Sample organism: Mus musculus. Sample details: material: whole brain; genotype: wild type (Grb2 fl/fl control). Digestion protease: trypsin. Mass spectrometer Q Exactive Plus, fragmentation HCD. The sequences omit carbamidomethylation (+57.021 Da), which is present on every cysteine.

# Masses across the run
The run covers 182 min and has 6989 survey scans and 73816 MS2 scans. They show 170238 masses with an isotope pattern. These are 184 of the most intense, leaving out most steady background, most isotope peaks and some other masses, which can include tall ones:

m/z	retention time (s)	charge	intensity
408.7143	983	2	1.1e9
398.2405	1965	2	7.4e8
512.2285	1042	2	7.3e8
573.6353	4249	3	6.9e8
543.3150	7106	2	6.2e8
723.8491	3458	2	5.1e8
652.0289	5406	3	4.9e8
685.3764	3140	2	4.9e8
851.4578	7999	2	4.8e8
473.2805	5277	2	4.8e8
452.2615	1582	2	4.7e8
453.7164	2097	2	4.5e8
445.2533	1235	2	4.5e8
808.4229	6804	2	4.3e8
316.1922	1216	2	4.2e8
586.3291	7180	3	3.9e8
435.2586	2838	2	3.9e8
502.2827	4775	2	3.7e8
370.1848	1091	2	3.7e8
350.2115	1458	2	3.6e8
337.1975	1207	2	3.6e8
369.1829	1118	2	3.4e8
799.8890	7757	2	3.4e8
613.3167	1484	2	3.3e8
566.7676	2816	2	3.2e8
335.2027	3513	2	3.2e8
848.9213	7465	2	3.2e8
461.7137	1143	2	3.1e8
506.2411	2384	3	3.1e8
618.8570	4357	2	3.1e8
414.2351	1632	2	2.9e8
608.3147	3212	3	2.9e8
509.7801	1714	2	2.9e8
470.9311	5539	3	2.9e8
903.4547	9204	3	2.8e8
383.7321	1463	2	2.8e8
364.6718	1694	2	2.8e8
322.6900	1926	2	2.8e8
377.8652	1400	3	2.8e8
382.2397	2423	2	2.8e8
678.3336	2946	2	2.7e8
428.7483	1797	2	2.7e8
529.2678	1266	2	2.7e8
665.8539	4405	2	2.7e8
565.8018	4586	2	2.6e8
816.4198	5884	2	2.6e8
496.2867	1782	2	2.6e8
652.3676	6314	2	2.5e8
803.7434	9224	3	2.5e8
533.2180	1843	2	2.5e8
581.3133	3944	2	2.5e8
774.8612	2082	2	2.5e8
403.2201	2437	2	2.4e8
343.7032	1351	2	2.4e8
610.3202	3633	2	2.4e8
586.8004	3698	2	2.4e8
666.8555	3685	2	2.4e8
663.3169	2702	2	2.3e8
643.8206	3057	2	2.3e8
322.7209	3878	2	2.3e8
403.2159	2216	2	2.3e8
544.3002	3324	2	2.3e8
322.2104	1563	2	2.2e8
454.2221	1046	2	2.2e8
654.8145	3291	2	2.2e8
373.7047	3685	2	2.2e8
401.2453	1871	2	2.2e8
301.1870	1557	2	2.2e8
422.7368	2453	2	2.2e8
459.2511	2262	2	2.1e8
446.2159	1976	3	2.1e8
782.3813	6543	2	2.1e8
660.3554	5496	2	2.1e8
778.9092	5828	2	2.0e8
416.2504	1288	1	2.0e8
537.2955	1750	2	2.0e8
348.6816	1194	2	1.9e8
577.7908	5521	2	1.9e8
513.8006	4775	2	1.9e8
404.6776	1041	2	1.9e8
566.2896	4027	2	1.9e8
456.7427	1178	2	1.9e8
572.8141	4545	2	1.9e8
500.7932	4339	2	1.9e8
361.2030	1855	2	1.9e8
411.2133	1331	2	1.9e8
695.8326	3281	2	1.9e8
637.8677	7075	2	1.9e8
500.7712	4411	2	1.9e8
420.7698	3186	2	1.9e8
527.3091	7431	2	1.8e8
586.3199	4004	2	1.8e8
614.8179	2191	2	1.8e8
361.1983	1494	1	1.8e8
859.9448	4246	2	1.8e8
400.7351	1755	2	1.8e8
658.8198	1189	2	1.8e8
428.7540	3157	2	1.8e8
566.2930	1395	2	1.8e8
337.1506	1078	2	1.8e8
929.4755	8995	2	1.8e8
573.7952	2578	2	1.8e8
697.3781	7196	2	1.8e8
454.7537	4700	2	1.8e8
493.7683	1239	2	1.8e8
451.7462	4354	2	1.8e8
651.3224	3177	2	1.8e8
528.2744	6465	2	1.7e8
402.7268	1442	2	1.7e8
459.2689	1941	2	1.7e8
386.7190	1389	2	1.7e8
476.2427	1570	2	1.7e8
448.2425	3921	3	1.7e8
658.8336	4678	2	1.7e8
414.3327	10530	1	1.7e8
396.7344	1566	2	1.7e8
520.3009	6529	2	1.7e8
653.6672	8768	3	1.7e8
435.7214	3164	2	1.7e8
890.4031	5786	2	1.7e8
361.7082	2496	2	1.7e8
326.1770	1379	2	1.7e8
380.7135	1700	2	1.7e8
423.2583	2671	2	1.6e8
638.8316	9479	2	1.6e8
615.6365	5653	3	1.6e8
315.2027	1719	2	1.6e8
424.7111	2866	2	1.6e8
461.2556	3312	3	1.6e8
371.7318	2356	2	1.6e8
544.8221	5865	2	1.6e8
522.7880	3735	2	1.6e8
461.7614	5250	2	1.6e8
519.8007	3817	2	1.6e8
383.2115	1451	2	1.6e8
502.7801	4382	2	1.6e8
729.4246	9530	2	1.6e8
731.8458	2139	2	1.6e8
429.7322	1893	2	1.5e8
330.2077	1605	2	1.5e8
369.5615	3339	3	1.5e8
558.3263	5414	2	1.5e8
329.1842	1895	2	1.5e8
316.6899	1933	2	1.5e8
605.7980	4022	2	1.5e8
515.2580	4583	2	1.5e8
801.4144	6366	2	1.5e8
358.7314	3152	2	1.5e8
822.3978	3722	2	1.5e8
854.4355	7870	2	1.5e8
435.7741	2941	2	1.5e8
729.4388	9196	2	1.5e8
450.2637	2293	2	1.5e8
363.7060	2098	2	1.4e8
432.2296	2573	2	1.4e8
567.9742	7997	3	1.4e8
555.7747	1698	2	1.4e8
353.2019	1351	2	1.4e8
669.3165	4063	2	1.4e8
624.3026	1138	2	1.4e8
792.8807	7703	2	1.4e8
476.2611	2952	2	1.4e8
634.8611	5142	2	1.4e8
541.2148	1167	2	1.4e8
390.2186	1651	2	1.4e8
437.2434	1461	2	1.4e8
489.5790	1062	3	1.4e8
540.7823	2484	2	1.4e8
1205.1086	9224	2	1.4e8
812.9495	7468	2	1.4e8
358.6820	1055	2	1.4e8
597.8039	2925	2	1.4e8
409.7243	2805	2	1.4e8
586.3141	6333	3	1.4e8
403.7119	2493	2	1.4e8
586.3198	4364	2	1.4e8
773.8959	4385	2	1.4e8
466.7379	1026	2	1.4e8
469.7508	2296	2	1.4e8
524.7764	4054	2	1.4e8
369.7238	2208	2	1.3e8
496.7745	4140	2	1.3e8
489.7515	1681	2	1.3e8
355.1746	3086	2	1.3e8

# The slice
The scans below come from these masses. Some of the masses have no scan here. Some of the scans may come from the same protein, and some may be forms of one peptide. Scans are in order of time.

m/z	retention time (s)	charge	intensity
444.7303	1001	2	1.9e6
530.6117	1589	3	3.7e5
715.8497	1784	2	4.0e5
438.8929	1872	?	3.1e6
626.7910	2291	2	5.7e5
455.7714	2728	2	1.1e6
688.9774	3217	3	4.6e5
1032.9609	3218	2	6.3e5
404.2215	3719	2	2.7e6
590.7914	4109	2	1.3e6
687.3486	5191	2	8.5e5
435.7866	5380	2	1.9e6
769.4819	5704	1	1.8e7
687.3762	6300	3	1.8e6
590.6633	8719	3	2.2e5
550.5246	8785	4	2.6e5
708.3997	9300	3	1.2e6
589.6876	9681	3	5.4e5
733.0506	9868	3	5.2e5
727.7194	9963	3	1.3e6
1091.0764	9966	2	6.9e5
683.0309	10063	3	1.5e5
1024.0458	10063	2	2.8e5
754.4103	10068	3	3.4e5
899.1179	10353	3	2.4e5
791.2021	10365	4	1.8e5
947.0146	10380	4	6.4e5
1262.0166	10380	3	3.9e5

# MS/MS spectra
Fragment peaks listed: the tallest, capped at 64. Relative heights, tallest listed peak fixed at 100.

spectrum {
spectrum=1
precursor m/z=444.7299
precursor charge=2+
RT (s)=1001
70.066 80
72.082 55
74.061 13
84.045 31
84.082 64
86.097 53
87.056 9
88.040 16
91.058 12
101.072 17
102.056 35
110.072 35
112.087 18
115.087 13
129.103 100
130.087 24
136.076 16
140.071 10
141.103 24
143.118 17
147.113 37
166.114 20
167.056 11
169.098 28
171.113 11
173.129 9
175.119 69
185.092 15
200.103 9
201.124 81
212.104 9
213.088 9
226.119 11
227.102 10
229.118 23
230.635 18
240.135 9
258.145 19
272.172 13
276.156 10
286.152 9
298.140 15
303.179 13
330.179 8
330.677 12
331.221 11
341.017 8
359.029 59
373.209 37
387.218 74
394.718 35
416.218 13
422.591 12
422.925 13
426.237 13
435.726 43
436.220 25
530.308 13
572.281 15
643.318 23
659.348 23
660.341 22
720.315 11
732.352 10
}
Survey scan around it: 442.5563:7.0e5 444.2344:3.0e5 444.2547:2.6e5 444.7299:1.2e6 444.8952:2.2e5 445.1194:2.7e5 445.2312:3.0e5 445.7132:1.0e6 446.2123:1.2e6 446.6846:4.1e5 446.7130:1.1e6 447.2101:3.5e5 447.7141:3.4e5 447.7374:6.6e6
Match: QTENLQR - favoured
From: Exocyst complex component 7 (Exoc7, O35250), if the peptide is right
Fragment assignments: 74.061 Imm-T; 84.045 Imm-E-H2O; 86.097 Imm-L/I; 87.056 Imm-N; 101.072 a1; 102.056 Imm-E; 112.087 Imm-R-NH3; 175.119 y1; 212.104 b2-H2O; 213.088 b2-NH3; 286.152 y2-NH3; 303.179 y2; 330.179 y5²⁺; 435.726 prec-H2O²⁺; 436.220 prec-NH3²⁺; 530.308 y4; 659.348 y5

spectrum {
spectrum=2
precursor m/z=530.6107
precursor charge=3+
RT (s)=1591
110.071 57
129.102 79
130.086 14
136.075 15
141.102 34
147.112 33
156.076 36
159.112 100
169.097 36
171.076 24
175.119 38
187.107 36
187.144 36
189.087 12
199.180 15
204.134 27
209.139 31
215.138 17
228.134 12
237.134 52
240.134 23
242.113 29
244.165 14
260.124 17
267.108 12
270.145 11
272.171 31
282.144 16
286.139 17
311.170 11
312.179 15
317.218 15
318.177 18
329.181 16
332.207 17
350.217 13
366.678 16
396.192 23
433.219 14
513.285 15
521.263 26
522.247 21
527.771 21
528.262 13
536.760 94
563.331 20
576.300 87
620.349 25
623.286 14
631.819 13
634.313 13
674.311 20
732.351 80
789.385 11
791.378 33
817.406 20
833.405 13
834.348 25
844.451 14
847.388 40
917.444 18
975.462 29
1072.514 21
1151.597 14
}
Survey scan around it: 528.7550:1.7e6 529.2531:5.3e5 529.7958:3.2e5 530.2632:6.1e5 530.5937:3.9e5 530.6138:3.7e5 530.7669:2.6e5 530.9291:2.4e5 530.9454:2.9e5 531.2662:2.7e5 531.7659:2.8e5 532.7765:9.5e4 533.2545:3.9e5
Match: APAAQPPAEHGPPPPR - secure
From: Regulating synaptic membrane exocytosis 1 (Rims1, F6VBV0)
Fragment assignments: 110.071 Imm-H; 141.102 a2; 169.097 b2; 175.119 y1; 240.134 b3; 272.171 y2; 311.170 b4; 527.771 y10²⁺; 563.331 y5; 576.300 y11²⁺; 620.349 y6; 631.819 y12-NH3²⁺; 833.405 b9; 1151.597 y11

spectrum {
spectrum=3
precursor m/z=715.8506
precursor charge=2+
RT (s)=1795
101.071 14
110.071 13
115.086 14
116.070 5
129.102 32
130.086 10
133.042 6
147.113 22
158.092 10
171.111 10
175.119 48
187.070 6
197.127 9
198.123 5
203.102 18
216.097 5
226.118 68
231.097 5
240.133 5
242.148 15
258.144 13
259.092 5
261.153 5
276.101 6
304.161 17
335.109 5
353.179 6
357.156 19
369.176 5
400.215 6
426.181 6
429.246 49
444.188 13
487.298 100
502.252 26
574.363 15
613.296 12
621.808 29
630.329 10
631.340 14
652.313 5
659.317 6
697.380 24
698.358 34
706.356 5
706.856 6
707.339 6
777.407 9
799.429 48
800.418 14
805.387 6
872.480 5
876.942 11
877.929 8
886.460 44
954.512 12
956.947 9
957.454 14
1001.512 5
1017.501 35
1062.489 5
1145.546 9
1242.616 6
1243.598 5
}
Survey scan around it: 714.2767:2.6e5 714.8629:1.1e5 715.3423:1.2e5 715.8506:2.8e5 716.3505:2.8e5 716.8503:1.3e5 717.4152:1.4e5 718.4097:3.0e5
Match: STPQMSPATTPANK - secure
From: GTPase-activating protein and VPS9 domain-containing protein 1 (Gapvd1, Q6PAR5)
Fragment assignments: 101.071 Imm-Q; 129.102 y1-H2O; 130.086 y1-NH3; 147.113 y1; 258.144 a3; 261.153 y2; 357.156 int PQM; 400.215 y8²⁺; 429.246 y4; 444.188 int PQMS; 613.296 y12-NH3²⁺; 621.808 y12²⁺; 631.340 y6; 707.339 prec-NH3²⁺; 799.429 y8; 886.460 y9; 1017.501 y10; 1145.546 y11; 1242.616 y12

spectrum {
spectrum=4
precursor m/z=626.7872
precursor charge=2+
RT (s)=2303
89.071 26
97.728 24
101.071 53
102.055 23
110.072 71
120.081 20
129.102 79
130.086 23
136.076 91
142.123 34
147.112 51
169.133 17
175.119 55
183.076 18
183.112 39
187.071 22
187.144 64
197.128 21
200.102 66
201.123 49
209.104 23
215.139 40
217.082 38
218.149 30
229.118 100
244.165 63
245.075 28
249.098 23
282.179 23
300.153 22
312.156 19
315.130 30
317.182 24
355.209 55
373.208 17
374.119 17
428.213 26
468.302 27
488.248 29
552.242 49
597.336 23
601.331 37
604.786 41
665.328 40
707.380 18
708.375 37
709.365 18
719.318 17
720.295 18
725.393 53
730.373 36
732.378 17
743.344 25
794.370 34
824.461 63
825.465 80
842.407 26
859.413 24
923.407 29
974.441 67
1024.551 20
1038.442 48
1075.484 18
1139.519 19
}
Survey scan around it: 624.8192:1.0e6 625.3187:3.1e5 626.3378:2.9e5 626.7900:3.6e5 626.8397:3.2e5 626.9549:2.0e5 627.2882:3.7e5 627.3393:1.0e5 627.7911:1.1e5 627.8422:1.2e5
Match: LTDEEIEM(ox)TR - secure
From: Mitochondrial-processing peptidase subunit alpha (Pmpca, Q9DC61)
Fragment assignments: 102.055 Imm-E; 175.119 y1; 187.144 a2; 197.128 b2-H2O; 215.139 b2; 312.156 b3-H2O; 488.248 y4-CH4SO; 552.242 y4; 601.331 y5-CH4SO; 665.328 y5; 730.373 y6-CH4SO; 794.370 y6; 859.413 y7-CH4SO; 923.407 y7; 974.441 y8-CH4SO; 1038.442 y8; 1075.484 y9-CH4SO
Apparently also in the isolation window: LDAQVQELHAK, 2+, precursor 626.34. Ions: 147.112 y1; 218.149 y2; 229.118 b2; 300.153 b3; 355.209 y3; 428.213 b4; 597.336 y5; 725.393 y6; 824.461 y7

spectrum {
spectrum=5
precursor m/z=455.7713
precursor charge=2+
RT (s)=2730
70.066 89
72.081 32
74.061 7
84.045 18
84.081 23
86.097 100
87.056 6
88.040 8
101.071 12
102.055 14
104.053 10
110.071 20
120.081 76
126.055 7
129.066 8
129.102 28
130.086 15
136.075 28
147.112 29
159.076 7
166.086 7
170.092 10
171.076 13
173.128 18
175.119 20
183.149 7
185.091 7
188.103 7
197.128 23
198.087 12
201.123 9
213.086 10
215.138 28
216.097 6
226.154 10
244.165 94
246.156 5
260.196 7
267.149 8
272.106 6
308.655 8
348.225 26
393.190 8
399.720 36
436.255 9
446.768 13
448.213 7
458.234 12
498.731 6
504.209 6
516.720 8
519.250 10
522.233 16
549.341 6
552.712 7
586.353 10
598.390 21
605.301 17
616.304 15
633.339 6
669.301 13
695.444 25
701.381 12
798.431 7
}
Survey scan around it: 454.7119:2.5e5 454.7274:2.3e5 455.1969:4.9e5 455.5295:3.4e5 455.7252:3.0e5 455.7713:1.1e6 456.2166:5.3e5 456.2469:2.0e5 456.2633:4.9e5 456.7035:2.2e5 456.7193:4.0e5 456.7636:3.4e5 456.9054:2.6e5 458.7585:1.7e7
Match: QSPPQLIK - secure
From: Semaphorin-4A (Sema4a, Q62178)
Fragment assignments: 70.066 Imm-P; 84.045 Imm-Q-NH3; 84.081 Imm-K-NH3; 86.097 Imm-L/I; 101.071 a1; 129.102 y1-H2O; 130.086 y1-NH3; 147.112 y1; 188.103 a2; 198.087 b2-H2O; 216.097 b2; 260.196 y2; 348.225 y6²⁺; 436.255 int PPQL; 446.768 prec-H2O²⁺; 549.341 int PPQLI; 598.390 y5; 633.339 b6-H2O; 695.444 y6

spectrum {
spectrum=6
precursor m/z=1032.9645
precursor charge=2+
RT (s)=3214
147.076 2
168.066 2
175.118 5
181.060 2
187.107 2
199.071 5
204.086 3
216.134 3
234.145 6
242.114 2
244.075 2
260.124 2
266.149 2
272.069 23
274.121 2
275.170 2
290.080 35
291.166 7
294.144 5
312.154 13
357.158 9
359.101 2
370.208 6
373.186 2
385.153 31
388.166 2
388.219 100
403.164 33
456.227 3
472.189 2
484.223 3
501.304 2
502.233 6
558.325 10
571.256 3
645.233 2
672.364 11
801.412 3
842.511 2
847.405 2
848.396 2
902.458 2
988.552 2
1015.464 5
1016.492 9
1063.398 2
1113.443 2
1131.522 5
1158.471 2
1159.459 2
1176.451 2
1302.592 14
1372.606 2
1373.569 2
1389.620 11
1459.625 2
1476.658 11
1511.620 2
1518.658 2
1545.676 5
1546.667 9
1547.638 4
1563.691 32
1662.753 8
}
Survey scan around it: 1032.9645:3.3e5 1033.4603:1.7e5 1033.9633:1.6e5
Match: ECLVSSSGNDNTENGLPGSK - secure
From: Sodium channel regulatory subunit beta-4 (Scn4b, Q7M729)
Fragment assignments: 187.107 int VS; 216.134 y2-H2O; 234.145 y2; 242.114 int PGS; 272.069 b2-H2O; 274.121 int CL; 290.080 b2; 291.166 y3; 370.208 y4-H2O; 385.153 b3-H2O; 388.219 y4; 403.164 b3; 484.223 b4-H2O; 501.304 y5; 502.233 b4; 558.325 y6; 571.256 b5-H2O; 672.364 y7; 801.412 y8; 902.458 y9; 1016.492 y10; 1131.522 y11; 1302.592 y13; 1372.606 y14-NH3; 1389.620 y14; 1459.625 y15-NH3; 1476.658 y15; 1545.676 y16-H2O; 1546.667 y16-NH3; 1563.691 y16; 1662.753 y17

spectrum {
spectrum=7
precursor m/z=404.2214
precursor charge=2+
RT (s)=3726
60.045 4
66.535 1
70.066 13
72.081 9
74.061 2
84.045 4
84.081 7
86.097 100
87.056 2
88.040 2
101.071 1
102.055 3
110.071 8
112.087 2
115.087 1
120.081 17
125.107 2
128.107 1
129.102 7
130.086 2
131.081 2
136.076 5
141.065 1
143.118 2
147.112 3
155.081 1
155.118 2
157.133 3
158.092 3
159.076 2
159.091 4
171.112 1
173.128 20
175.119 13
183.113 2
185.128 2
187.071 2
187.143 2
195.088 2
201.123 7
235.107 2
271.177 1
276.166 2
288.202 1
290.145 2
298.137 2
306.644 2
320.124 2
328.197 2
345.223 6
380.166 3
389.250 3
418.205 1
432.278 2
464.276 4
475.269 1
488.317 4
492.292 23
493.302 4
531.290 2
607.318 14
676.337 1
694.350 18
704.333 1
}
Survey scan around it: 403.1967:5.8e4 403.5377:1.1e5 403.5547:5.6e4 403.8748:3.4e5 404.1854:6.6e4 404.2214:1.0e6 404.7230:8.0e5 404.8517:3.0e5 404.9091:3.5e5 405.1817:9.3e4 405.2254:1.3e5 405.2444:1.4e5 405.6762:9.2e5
Match: LSDFGIR - secure
From: SUMO-activating enzyme subunit 2 (Uba2, Q9Z1F9)
Fragment assignments: 60.045 Imm-S; 86.097 Imm-L/I; 88.040 Imm-D; 112.087 Imm-R-NH3; 120.081 Imm-F; 143.118 int GI-CO; 158.092 y1-NH3; 171.112 int GI; 173.128 a2; 175.119 y1; 183.113 b2-H2O; 201.123 b2; 271.177 y2-NH3; 288.202 y2; 298.137 b3-H2O; 320.124 int DFG; 328.197 y3-NH3; 345.223 y3; 475.269 y4-NH3; 492.292 y4; 607.318 y5; 676.337 y6-H2O; 694.350 y6

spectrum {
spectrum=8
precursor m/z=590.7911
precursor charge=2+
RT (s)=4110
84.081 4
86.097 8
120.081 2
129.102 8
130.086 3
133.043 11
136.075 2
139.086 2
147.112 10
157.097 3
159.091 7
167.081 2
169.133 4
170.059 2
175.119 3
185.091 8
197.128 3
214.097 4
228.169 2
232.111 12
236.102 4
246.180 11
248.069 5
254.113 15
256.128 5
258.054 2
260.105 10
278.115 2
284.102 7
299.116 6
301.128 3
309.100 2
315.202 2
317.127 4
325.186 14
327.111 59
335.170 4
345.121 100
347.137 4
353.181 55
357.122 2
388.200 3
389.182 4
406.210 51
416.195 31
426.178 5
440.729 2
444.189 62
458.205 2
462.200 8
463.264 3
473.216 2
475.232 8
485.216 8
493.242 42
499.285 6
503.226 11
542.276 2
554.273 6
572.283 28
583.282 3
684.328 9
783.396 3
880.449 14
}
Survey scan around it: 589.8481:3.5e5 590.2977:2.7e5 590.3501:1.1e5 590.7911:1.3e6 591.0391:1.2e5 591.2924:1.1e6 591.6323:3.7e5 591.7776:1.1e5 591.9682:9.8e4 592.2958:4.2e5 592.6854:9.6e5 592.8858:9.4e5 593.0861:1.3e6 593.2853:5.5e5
Match: WNPVTGYTSR - probable
From: Tectonin beta-propeller repeat-containing protein 1 (Tecpr1, Q80VP0)
Fragment assignments: 136.075 Imm-Y; 159.091 Imm-W; 175.119 y1; 284.102 b2-NH3; 301.128 b2; 440.729 y8²⁺; 583.282 y5; 684.328 y6; 783.396 y7; 880.449 y8

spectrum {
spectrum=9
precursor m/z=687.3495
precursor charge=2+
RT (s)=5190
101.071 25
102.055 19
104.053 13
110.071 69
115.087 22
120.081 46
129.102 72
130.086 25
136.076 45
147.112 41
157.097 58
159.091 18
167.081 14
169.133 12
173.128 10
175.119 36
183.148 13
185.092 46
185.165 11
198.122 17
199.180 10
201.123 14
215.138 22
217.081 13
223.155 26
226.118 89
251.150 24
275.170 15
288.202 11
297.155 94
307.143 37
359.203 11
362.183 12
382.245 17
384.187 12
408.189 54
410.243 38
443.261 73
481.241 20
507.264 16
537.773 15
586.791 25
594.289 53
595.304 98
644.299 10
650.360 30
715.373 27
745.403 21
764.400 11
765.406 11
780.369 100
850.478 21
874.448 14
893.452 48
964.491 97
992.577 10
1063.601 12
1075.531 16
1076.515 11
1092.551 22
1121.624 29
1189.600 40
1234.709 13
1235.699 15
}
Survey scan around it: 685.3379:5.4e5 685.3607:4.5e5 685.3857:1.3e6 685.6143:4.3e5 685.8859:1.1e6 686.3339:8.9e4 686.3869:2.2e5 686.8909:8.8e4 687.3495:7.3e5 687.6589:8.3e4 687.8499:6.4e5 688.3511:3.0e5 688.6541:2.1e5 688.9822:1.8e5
Match: PSPQAIWSVTCK - secure
From: Tectonin beta-propeller repeat-containing protein 1 (Tecpr1, Q80VP0)
Fragment assignments: 101.071 Imm-Q; 129.102 y1-H2O; 130.086 y1-NH3; 147.112 y1; 157.097 a2; 159.091 Imm-W; 167.081 b2-H2O; 173.128 int VT-CO; 185.092 b2; 198.122 int PQ-CO; 201.123 int VT; 226.118 int PQ; 297.155 int PQA; 307.143 y2; 384.187 int SPQA; 408.189 y3; 481.241 b5; 507.264 y4; 537.773 y9-H2O²⁺; 586.791 y10-NH3²⁺; 594.289 y5; 595.304 y10²⁺; 780.369 y6; 893.452 y7; 964.491 y8; 1075.531 y9-NH3; 1092.551 y9; 1189.600 y10

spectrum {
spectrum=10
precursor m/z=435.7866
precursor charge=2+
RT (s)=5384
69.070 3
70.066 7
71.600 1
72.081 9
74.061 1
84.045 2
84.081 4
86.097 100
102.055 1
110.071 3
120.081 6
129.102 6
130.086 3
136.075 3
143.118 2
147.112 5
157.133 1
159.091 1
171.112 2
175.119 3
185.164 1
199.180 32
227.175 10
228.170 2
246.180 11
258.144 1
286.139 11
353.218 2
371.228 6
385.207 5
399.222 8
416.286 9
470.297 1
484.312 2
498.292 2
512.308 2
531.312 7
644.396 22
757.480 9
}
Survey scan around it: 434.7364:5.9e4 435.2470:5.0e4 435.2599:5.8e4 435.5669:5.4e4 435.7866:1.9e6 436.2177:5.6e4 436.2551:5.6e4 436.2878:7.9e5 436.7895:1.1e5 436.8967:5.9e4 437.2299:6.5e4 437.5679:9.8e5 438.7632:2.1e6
Match: ILIDGIVK - secure
From: Sodium channel regulatory subunit beta-4 (Scn4b, Q7M729)
Fragment assignments: 72.081 Imm-V; 84.081 Imm-K-NH3; 86.097 Imm-L/I; 129.102 y1-H2O; 130.086 y1-NH3; 143.118 int GI-CO; 147.112 y1; 171.112 int GI; 199.180 a2; 227.175 b2; 228.170 y2-H2O; 246.180 y2; 286.139 int IDG; 385.207 int DGIV; 399.222 int LIDG; 416.286 y4; 484.312 a5; 512.308 b5; 531.312 y5; 644.396 y6; 757.480 y7

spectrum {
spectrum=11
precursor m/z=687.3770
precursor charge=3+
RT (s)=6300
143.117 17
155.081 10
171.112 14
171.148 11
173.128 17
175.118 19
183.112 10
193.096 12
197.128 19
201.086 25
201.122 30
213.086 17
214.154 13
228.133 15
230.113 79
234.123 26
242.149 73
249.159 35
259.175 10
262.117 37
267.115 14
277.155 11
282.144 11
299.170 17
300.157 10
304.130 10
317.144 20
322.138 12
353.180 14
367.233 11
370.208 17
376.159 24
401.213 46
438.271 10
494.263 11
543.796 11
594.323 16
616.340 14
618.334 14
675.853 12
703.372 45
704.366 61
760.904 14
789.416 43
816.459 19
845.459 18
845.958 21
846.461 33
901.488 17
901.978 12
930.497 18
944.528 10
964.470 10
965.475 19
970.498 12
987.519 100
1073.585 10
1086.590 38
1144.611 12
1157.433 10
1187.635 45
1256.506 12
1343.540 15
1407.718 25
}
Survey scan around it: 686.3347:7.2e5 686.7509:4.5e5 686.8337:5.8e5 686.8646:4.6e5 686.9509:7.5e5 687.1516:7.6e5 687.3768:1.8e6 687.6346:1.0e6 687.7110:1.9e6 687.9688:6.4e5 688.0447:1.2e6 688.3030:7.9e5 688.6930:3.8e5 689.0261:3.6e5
Match: GAIQLGIGYTVGNLSSKPER - secure
From: Phosphatidylinositol 4-phosphate 5-kinase type-1 gamma (Pip5k1c, O70161)
Fragment assignments: 143.117 int LG-CO; 171.112 int LG; 173.128 int TV-CO; 175.118 y1; 183.112 int TV-H2O; 201.122 int TV; 214.154 a3; 228.133 int NL; 242.149 b3; 299.170 int QLG; 300.157 y5-NH3²⁺; 304.130 int GYT-H2O; 322.138 int GYT; 353.180 b4-NH3; 370.208 b4; 401.213 y3; 494.263 y9²⁺; 543.796 y10²⁺; 594.323 y11²⁺; 616.340 y5; 675.853 y12²⁺; 703.372 y6; 704.366 y13²⁺; 760.904 y14²⁺; 789.416 y15²⁺; 816.459 y7; 845.958 y16²⁺; 846.461 y16²⁺ M+1; 930.497 y8; 970.498 y9-NH3; 987.519 y9; 1086.590 y10; 1187.635 y11; 1407.718 y13

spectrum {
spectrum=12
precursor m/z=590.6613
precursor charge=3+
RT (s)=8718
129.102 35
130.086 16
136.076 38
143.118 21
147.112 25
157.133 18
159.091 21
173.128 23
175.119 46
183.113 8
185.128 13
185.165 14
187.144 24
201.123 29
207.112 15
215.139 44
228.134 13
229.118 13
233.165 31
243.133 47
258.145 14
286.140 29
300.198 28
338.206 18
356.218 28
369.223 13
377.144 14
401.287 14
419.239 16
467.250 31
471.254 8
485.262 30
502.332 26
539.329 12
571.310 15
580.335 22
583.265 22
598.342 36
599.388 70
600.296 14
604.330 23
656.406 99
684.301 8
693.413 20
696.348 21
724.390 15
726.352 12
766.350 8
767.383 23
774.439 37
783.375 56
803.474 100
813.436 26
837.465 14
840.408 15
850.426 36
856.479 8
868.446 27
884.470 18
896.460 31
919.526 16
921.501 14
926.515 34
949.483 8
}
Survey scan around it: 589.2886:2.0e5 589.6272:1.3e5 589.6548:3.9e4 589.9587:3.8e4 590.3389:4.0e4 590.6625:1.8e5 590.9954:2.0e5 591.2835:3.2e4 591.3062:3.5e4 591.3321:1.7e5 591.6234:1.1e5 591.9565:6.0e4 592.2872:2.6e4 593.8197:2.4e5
Match: MSLHNLATVFGPTLLR - secure
From: Active breakpoint cluster region-related protein (Abr, Q5SSL4) (or a close relative)
Fragment assignments: 175.119 y1; 300.198 y5²⁺; 401.287 y3; 502.332 y4; 583.265 b5; 599.388 y5; 656.406 y6; 696.348 b6; 767.383 b7; 803.474 y7; 850.426 b8-H2O; 868.446 b8; 949.483 b9-H2O

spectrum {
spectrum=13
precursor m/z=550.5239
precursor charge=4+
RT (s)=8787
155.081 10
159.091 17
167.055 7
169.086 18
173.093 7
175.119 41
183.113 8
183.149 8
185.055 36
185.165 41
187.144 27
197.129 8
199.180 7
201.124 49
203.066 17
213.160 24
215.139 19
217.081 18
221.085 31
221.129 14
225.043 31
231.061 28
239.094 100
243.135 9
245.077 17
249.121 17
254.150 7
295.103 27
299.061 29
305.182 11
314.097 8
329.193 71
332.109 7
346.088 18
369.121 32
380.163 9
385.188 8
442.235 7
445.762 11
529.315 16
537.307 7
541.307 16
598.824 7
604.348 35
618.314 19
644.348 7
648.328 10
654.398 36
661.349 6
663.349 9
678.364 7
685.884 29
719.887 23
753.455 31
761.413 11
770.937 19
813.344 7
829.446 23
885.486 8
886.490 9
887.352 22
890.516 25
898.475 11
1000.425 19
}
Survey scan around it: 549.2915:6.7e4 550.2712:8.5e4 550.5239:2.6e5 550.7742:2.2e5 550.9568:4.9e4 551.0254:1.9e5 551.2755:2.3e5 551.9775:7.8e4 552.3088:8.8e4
Match: DDDESPGLYGFLHVIVHSAK - secure
From: Active breakpoint cluster region-related protein (Abr, Q5SSL4)
Fragment assignments: 201.124 y2-NH3; 203.066 a2; 231.061 b2; 305.182 y3; 314.097 int DES-H2O; 332.109 int DES; 346.088 b3; 442.235 y4; 445.762 y8²⁺; 541.307 y5; 604.348 y11²⁺; 654.398 y6; 685.884 y12²⁺; 753.455 y7; 770.937 y14²⁺; 890.516 y8

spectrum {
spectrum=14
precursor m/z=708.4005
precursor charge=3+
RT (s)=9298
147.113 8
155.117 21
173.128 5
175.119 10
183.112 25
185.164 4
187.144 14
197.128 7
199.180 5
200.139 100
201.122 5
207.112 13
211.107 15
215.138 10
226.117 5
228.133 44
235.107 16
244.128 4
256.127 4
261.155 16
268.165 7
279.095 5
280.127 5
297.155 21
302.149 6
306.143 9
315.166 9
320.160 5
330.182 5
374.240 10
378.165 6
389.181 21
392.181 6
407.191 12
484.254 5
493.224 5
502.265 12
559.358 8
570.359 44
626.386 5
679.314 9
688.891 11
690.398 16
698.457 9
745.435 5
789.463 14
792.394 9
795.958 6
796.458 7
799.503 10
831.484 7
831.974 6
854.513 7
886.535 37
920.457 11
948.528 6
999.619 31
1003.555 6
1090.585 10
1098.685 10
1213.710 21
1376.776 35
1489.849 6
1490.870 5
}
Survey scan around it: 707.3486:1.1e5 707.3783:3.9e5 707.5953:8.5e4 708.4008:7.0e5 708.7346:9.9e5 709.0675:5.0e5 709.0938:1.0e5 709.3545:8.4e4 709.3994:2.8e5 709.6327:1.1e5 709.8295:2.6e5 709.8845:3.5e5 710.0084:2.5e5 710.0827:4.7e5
Match: NLSFATIYDVLSTKPVLNK - probable
From: Acid ceramidase (Asah1, Q9WV54)
Fragment assignments: 147.113 y1; 173.128 int LS-CO; 183.112 int LS-H2O; 187.144 int TI-CO; 197.128 int PV; 200.139 a2; 201.122 int LS; 207.112 int SF-CO; 211.107 b2-NH3; 215.138 int TI; 228.133 b2; 235.107 int SF; 244.128 y2-NH3; 261.155 y2; 279.095 int YD; 297.155 b3-H2O; 302.149 int FAT-H2O; 306.143 int SFA; 315.166 b3; 320.160 int FAT; 374.240 y3; 378.165 int YDV; 392.181 int IYD; 407.191 int SFAT; 570.359 y5; 688.891 y12²⁺; 698.457 y6; 745.435 y13²⁺; 795.958 y14²⁺; 796.458 y14²⁺ M+1; 799.503 y7; 831.484 y15²⁺; 886.535 y8; 948.528 y17²⁺; 999.619 y9; 1098.685 y10; 1213.710 y11; 1376.776 y12; 1489.849 y13
Apparently also in the isolation window: VQHQDALQISDVVMASLLR, 3+, precursor 708.38. Ions: 175.119 y1; 559.358 y5; 679.314 b6; 690.398 y6; 789.463 y7; 792.394 b7; 920.457 b8; 1003.555 y9; 1090.585 y10

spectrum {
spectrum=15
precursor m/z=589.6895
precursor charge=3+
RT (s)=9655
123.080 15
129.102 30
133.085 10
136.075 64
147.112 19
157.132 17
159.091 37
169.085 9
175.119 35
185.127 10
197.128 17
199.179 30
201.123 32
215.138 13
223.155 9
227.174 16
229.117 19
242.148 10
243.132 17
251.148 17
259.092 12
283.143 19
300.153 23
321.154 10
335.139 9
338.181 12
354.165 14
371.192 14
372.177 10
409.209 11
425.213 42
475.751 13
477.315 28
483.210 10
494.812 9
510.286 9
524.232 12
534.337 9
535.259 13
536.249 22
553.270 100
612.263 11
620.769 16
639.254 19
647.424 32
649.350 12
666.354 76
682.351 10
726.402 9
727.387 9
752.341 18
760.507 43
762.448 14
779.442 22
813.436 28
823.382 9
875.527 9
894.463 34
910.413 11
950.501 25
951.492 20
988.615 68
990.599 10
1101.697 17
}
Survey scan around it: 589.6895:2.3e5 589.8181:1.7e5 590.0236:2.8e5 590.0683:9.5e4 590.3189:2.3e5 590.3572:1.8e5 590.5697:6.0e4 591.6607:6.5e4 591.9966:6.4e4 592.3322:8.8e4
Match: LLLHIGIIDILQSYR - secure
From: Phosphatidylinositol 4-phosphate 5-kinase type-1 gamma (Pip5k1c, O70161)
Fragment assignments: 136.075 Imm-Y; 175.119 y1; 199.179 a2; 201.123 int ID-CO; 223.155 int LH-CO; 227.174 b2; 229.117 int ID; 242.148 int LQ; 251.148 int LH; 321.154 y2-NH3; 338.181 y2; 425.213 y3; 477.315 b4; 494.812 b9²⁺; 535.259 y4-H2O; 536.249 y4-NH3; 553.270 y4; 647.424 b6; 666.354 y5; 760.507 b7; 779.442 y6; 894.463 y7; 988.615 b9; 1101.697 b10
Apparently also in the isolation window: FYTAEVVLALDAIHSMGLIHR, 4+, precursor 589.82. Ions: 612.263 b5; 726.402 y6; 813.436 y7; 950.501 y8

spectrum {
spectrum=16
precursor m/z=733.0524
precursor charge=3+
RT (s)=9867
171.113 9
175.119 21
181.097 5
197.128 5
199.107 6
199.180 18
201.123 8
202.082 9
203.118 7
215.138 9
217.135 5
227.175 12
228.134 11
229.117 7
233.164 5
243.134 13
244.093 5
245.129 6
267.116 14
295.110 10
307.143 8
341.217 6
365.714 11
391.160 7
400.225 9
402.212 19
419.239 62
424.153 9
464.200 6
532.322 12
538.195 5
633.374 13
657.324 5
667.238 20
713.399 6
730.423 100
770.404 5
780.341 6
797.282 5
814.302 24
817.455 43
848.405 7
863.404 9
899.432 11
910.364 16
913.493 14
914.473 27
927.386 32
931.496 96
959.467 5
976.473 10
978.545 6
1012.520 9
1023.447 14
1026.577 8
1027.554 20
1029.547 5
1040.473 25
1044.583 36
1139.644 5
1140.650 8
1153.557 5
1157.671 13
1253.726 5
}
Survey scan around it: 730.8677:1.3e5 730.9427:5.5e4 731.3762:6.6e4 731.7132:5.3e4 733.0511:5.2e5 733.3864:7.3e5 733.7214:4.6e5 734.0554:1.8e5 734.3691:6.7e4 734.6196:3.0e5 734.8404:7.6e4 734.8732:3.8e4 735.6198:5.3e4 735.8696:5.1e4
Match: M(ox)FENEFLLLLNSPTIPFR - secure
From: Active breakpoint cluster region-related protein (Abr, Q5SSL4)
Fragment assignments: 171.113 int PT-CO; 175.119 y1; 181.097 int PT-H2O; 197.128 int TI-H2O; 199.107 int PT; 199.180 int LL-CO; 202.082 int NS; 215.138 int TI; 217.135 int PF-CO; 227.175 int LL; 228.134 int LN; 244.093 int EN; 245.129 int PF; 267.116 a2; 295.110 b2; 341.217 int LLN; 365.714 y6²⁺; 391.160 int FEN; 400.225 y7-H2O²⁺; 402.212 y3-NH3; 419.239 y3; 424.153 b3; 532.322 y4; 538.195 b4; 633.374 y5; 667.238 b5; 713.399 y6-NH3; 730.423 y6; 797.282 b6-NH3; 814.302 b6; 817.455 y7; 910.364 b7-NH3; 913.493 y8-H2O; 914.473 y8-NH3; 927.386 b7; 931.496 y8; 976.473 b8-CH4SO; 1023.447 b8-NH3; 1026.577 y9-H2O; 1027.554 y9-NH3; 1040.473 b8; 1044.583 y9; 1139.644 y10-H2O; 1153.557 b9; 1157.671 y10; 1253.726 y11-NH3

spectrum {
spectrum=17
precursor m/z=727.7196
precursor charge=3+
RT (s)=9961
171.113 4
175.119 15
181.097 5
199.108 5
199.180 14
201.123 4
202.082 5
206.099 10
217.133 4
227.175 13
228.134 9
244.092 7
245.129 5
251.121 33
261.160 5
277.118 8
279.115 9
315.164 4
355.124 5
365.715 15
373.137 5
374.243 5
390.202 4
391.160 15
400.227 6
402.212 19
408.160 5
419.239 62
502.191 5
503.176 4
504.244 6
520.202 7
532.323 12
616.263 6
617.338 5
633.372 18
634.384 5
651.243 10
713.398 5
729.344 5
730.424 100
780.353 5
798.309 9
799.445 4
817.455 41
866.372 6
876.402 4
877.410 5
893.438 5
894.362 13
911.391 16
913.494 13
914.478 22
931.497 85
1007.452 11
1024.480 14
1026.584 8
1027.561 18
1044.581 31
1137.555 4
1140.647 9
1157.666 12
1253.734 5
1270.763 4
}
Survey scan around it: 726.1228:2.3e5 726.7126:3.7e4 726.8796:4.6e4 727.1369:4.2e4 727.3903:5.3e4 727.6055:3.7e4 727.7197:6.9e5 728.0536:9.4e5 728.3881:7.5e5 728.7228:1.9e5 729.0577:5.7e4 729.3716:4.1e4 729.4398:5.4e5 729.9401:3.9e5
Compared with scan 16, this peptide measures about 16.00 Da lighter. The peaks in common include that scan's y4, y5, y6, y6²⁺, y7, y8, y9 and y10. Moved by the same mass: scan 16's b2 to 279.115, b3 to 408.160, b5 to 651.243, b6 to 798.309, b7 to 911.391.
Match: MFENEFLLLLNSPTIPFR - secure
From: Active breakpoint cluster region-related protein (Abr, Q5SSL4)
Fragment assignments: 171.113 int PT-CO; 175.119 y1; 181.097 int PT-H2O; 199.108 int PT; 199.180 int LL-CO; 202.082 int NS; 217.133 int PF-CO; 227.175 int LL; 228.134 int LN; 244.092 int EN; 245.129 int PF; 251.121 a2; 261.160 int FL; 277.118 int FE; 279.115 b2; 315.164 int LNS; 355.124 int ENE-H2O; 365.715 y6²⁺; 373.137 int ENE; 374.243 int FLL; 390.202 int EFL; 391.160 int FEN; 400.227 y7-H2O²⁺; 402.212 y3-NH3; 408.160 b3; 419.239 y3; 504.244 int NEFL; 520.202 int FENE; 532.323 y4; 633.372 y5; 651.243 b5; 713.398 y6-NH3; 730.424 y6; 798.309 b6; 799.445 y7-H2O; 817.455 y7; 894.362 b7-NH3; 911.391 b7; 913.494 y8-H2O; 914.478 y8-NH3; 931.497 y8; 1007.452 b8-NH3; 1024.480 b8; 1027.561 y9-NH3; 1044.581 y9; 1137.555 b9; 1140.647 y10-NH3; 1157.666 y10; 1253.734 y11-NH3

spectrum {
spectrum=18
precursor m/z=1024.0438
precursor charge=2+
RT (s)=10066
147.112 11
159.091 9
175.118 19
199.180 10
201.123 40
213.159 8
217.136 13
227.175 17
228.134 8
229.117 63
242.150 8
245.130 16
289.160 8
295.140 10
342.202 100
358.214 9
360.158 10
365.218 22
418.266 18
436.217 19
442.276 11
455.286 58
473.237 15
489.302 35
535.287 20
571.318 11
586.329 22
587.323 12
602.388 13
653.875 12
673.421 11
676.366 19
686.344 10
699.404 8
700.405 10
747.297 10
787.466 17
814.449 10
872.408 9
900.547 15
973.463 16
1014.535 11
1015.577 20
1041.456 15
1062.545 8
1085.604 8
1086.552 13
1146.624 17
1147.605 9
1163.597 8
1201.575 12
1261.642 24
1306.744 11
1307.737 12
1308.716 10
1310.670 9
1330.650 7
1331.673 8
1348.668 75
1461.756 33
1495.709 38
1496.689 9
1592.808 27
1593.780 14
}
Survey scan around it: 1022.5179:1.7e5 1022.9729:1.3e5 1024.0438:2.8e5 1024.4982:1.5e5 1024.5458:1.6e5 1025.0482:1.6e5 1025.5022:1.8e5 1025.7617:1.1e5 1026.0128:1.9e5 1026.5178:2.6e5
Match: DILLMLSDMDINAIAGTLK - secure
From: Active breakpoint cluster region-related protein (Abr, Q5SSL4)
Fragment assignments: 147.112 y1; 199.180 int IL-CO; 201.123 a2; 217.136 int LM-CO; 227.175 int IL; 228.134 int IN; 229.117 b2; 242.150 int IAG; 245.130 int LM; 342.202 b3; 358.214 int LLM; 360.158 int MDI; 418.266 y4; 455.286 b4; 489.302 y5; 586.329 b5; 602.388 y6; 673.421 y7; 699.404 b6; 787.466 y8; 900.547 y9; 1015.577 y10; 1146.624 y11; 1261.642 y12; 1330.650 y13-H2O; 1348.668 y13; 1461.756 y14; 1592.808 y15

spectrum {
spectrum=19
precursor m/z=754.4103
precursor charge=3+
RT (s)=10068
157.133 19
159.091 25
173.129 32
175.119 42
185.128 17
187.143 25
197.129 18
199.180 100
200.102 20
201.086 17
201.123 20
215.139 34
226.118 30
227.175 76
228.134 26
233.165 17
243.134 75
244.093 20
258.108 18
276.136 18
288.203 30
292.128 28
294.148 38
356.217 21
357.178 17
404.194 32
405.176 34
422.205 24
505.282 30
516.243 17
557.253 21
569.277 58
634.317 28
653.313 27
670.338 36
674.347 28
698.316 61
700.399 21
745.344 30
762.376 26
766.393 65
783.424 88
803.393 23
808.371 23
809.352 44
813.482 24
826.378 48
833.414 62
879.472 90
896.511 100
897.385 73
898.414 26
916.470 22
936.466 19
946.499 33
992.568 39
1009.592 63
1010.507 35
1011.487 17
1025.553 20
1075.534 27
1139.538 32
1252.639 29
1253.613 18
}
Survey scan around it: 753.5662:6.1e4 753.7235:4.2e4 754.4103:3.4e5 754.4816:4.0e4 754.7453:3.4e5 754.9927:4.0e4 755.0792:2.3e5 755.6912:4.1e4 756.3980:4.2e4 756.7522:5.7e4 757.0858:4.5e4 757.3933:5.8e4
Match: LILNEAELLLELAQEFQM(ox)K - secure
From: Protein O-linked-mannose beta-1,4-N-acetylglucosaminyltransferase 2 (Pomgnt2, Q8BW41)
Fragment assignments: 157.133 int LA-CO; 185.128 int LA; 199.180 a2; 200.102 int AQ; 201.086 int EA; 215.139 int EL-CO; 227.175 b2; 228.134 int LN; 243.134 int EL; 244.093 int NE; 258.108 int QE; 276.136 y2-H2O; 294.148 y2; 356.217 int ELL; 357.178 int LNE; 404.194 y3-H2O; 405.176 y3-NH3; 422.205 y3; 569.277 y4; 634.317 y5-CH4SO; 674.347 y11-H2O²⁺; 698.316 y5; 762.376 y6-CH4SO; 766.393 b7-NH3; 783.424 b7; 808.371 y6-H2O; 809.352 y6-NH3; 826.378 y6; 833.414 y7-CH4SO; 879.472 b8-NH3; 896.511 b8; 946.499 y8-CH4SO; 992.568 b9-NH3; 1009.592 b9; 1010.507 y8; 1075.534 y9-CH4SO; 1139.538 y9; 1252.639 y10

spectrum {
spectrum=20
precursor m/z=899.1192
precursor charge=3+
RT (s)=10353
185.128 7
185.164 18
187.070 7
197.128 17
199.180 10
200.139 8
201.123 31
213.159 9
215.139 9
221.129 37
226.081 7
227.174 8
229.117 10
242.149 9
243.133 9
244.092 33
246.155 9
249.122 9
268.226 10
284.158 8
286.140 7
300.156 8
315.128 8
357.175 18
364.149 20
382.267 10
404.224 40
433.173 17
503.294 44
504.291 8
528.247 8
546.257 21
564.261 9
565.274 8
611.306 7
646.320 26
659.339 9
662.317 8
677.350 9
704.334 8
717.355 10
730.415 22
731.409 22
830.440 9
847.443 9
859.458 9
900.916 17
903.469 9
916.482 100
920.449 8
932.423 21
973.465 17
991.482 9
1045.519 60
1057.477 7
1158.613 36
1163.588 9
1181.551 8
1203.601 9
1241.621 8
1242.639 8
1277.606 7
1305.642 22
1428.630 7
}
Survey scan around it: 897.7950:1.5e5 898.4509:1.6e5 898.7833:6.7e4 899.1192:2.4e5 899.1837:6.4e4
Match: TFDSLIQDALDGLM(ox)LEGENIVSAAR selected as M+1 - secure
From: Exocyst complex component 7 (Exoc7, O35250)
Fragment assignments: 185.128 int AL; 185.164 int IV-CO; 187.070 int DA; 199.180 int LI-CO; 201.123 int SL; 213.159 int IV; 215.139 int LE-CO; 221.129 a2; 227.174 int LI; 229.117 int LD; 242.149 int IQ; 243.133 int LE; 244.092 int QD; 246.155 y2; 249.122 b2; 286.140 int LDG; 300.156 int DAL; 315.128 int QDA; 357.175 int IQD; 364.149 b3; 404.224 y4; 433.173 b4-H2O; 503.294 y5; 546.257 b5-H2O; 564.261 b5; 659.339 b6-H2O; 677.350 b6; 730.415 y7; 859.458 y8; 916.482 y9; 973.465 b9-H2O; 991.482 b9; 1045.519 y10; 1158.613 y11; 1305.642 y12

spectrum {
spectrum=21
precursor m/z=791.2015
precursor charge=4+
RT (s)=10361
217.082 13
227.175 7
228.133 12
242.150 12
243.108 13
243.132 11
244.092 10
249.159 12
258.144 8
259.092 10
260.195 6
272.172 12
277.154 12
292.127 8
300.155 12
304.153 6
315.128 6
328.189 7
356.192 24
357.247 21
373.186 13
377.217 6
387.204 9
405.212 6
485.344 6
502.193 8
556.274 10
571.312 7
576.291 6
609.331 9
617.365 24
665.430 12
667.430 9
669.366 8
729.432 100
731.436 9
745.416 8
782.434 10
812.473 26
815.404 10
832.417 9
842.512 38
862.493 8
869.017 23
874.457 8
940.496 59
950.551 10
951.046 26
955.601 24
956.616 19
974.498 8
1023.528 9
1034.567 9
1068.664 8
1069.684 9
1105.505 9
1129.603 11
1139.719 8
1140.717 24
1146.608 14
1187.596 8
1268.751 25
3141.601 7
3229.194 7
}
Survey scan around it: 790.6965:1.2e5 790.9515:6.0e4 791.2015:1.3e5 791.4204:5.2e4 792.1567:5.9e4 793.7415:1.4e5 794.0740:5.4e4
Match: LVLSGFLASEEIYINQLEALLLPM(ox)KPLK selected as M+3 - secure
From: Active breakpoint cluster region-related protein (Abr, Q5SSL4)
Fragment assignments: 258.144 int LSG; 260.195 y2; 292.127 int SGF; 356.192 int INQ; 357.247 y3; 373.186 int PM(ox)K; 405.212 int LSGF; 485.344 y4; 617.365 b6; 665.430 y6-CH4SO; 729.432 y6; 812.473 y14²⁺; 842.512 y7; 869.017 y15²⁺; 950.551 y16²⁺; 951.046 y16²⁺ M+1; 955.601 y8; 1068.664 y9; 1139.719 y10; 1140.717 y10 M+1; 1146.608 b11; 1268.751 y11

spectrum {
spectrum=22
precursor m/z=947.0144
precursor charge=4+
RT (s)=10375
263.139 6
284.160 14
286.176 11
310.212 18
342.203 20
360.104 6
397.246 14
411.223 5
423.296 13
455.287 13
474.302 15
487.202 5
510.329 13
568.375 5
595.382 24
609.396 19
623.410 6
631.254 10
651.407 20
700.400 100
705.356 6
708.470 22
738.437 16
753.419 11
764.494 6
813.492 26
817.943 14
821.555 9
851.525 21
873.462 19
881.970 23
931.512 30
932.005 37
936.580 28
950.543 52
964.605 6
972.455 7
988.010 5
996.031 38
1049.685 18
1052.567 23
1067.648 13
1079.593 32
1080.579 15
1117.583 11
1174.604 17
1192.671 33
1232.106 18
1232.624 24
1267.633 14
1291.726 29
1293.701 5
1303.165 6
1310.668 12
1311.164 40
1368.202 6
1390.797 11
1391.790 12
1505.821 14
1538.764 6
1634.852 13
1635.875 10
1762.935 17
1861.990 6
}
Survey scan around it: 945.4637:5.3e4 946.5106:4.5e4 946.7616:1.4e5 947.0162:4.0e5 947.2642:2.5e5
Match: VVSPVLLLDLISADDELEVQEDVVLEHLPESVLR selected as M+2 - secure
From: Exocyst complex component 7 (Exoc7, O35250)
Fragment assignments: 284.160 int VSP; 286.176 b3; 310.212 int PVL; 342.203 int LLD; 360.104 int DDE; 397.246 int SPVL; 423.296 int PVLL; 455.287 int LLLD; 474.302 y4; 487.202 int DELE; 595.382 b6; 651.407 int PVLLLD; 700.400 y6; 708.470 b7; 753.419 y13²⁺; 813.492 y7; 817.943 y14²⁺; 821.555 b8; 873.462 y15-NH3²⁺; 881.970 y15²⁺; 931.512 y16²⁺; 936.580 b9; 950.543 y8; 996.031 y17²⁺; 1052.567 y18²⁺; 1079.593 y9; 1174.604 y20²⁺; 1192.671 y10; 1232.106 y21²⁺; 1267.633 y22²⁺; 1291.726 y11; 1311.164 y23²⁺; 1390.797 y12; 1391.790 y12 M+1; 1505.821 y13; 1634.852 y14; 1762.935 y15; 1861.990 y16

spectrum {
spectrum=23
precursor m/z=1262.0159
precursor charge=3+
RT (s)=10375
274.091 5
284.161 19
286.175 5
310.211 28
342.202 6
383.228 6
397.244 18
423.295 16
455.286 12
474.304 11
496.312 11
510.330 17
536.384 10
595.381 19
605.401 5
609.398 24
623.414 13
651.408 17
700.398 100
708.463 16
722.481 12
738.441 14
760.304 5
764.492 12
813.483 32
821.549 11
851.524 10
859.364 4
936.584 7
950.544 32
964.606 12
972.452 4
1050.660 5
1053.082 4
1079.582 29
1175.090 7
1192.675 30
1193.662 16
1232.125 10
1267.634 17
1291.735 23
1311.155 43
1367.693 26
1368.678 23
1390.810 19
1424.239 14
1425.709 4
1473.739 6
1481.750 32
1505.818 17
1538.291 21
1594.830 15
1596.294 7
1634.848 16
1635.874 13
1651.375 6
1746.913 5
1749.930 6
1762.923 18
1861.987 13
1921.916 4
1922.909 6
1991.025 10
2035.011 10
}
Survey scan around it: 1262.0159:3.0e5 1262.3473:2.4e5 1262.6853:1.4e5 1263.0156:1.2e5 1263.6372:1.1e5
Match: VVSPVLLLDLISADDELEVQEDVVLEHLPESVLR selected as M+1 - secure
From: Exocyst complex component 7 (Exoc7, O35250)
Fragment assignments: 284.161 int VSP; 286.175 b3; 310.211 int PVL; 342.202 int LLD; 383.228 b4; 397.244 int SPVL; 423.295 int PVLL; 455.286 int LLLD; 474.304 y4; 536.384 int PVLLL; 595.381 b6; 651.408 int PVLLLD; 700.398 y6; 708.463 b7; 813.483 y7; 821.549 b8; 936.584 b9; 950.544 y8; 1079.582 y9; 1192.675 y10; 1232.125 y21²⁺; 1267.634 y22²⁺; 1291.735 y11; 1311.155 y23²⁺; 1367.693 y24²⁺; 1390.810 y12; 1424.239 y25²⁺; 1481.750 y26²⁺; 1505.818 y13; 1538.291 y27²⁺; 1594.830 y28²⁺; 1651.375 y29²⁺; 1762.923 y15; 1861.987 y16; 1991.025 y17

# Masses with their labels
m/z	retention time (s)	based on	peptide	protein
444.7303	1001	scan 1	QTENLQR (uncertain)	Exoc7, if the peptide is right
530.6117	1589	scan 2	APAAQPPAEHGPPPPR	Rims1
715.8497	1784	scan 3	STPQMSPATTPANK	Gapvd1
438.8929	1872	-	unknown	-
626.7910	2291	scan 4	LTDEEIEM(ox)TR	Pmpca
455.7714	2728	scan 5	QSPPQLIK	Sema4a
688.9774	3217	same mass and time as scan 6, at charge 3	ECLVSSSGNDNTENGLPGSK	Scn4b
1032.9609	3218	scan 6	ECLVSSSGNDNTENGLPGSK	Scn4b
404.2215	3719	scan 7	LSDFGIR	Uba2
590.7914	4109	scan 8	WNPVTGYTSR	Tecpr1
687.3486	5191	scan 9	PSPQAIWSVTCK	Tecpr1
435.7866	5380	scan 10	ILIDGIVK	Scn4b
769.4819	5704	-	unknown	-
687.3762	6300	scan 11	GAIQLGIGYTVGNLSSKPER	Pip5k1c
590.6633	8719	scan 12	MSLHNLATVFGPTLLR	Abr (or a close relative)
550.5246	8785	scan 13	DDDESPGLYGFLHVIVHSAK	Abr
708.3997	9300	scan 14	NLSFATIYDVLSTKPVLNK	Asah1
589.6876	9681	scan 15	LLLHIGIIDILQSYR	Pip5k1c
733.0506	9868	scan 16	M(ox)FENEFLLLLNSPTIPFR	Abr
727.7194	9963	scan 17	MFENEFLLLLNSPTIPFR	Abr
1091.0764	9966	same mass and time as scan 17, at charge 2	MFENEFLLLLNSPTIPFR	Abr
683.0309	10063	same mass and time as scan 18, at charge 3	DILLMLSDMDINAIAGTLK	Abr
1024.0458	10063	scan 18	DILLMLSDMDINAIAGTLK	Abr
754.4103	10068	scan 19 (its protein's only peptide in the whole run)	LILNEAELLLELAQEFQM(ox)K	Pomgnt2 (rests on one peptide)
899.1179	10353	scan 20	TFDSLIQDALDGLM(ox)LEGENIVSAAR selected as M+1	Exoc7
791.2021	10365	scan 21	LVLSGFLASEEIYINQLEALLLPM(ox)KPLK selected as M+3	Abr
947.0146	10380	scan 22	VVSPVLLLDLISADDELEVQEDVVLEHLPESVLR selected as M+2	Exoc7
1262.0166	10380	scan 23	VVSPVLLLDLISADDELEVQEDVVLEHLPESVLR selected as M+1	Exoc7

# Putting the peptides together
- Scans 6 and 10: 2 peptides of Sodium channel regulatory subunit beta-4 (Scn4b, Q7M729). These scans cover residues 78-85 and 200-219 of its 228 residues.
- Scans 8 and 9: 2 peptides of Tectonin beta-propeller repeat-containing protein 1 (Tecpr1, Q80VP0). These scans cover residues 731-742 and 834-843 of its 1166 residues.
- Scans 11 and 15: 2 peptides of Phosphatidylinositol 4-phosphate 5-kinase type-1 gamma (Pip5k1c, O70161). These scans cover residues 81-100 and 390-404 of its 661 residues.
- Scans 12, 13, 16, 17, 18 and 21: 5 peptides of Active breakpoint cluster region-related protein (Abr, Q5SSL4). These scans cover residues 94-121, 411-428, 495-514, 704-722 and 791-806 of its 859 residues. 1 of the peptides could also come from a close relative.
- Scans 20, 22 and 23: 2 peptides of Exocyst complex component 7 (Exoc7, O35250). These scans cover residues 164-197 and 343-367 of its 697 residues. Scan 1 may belong here too.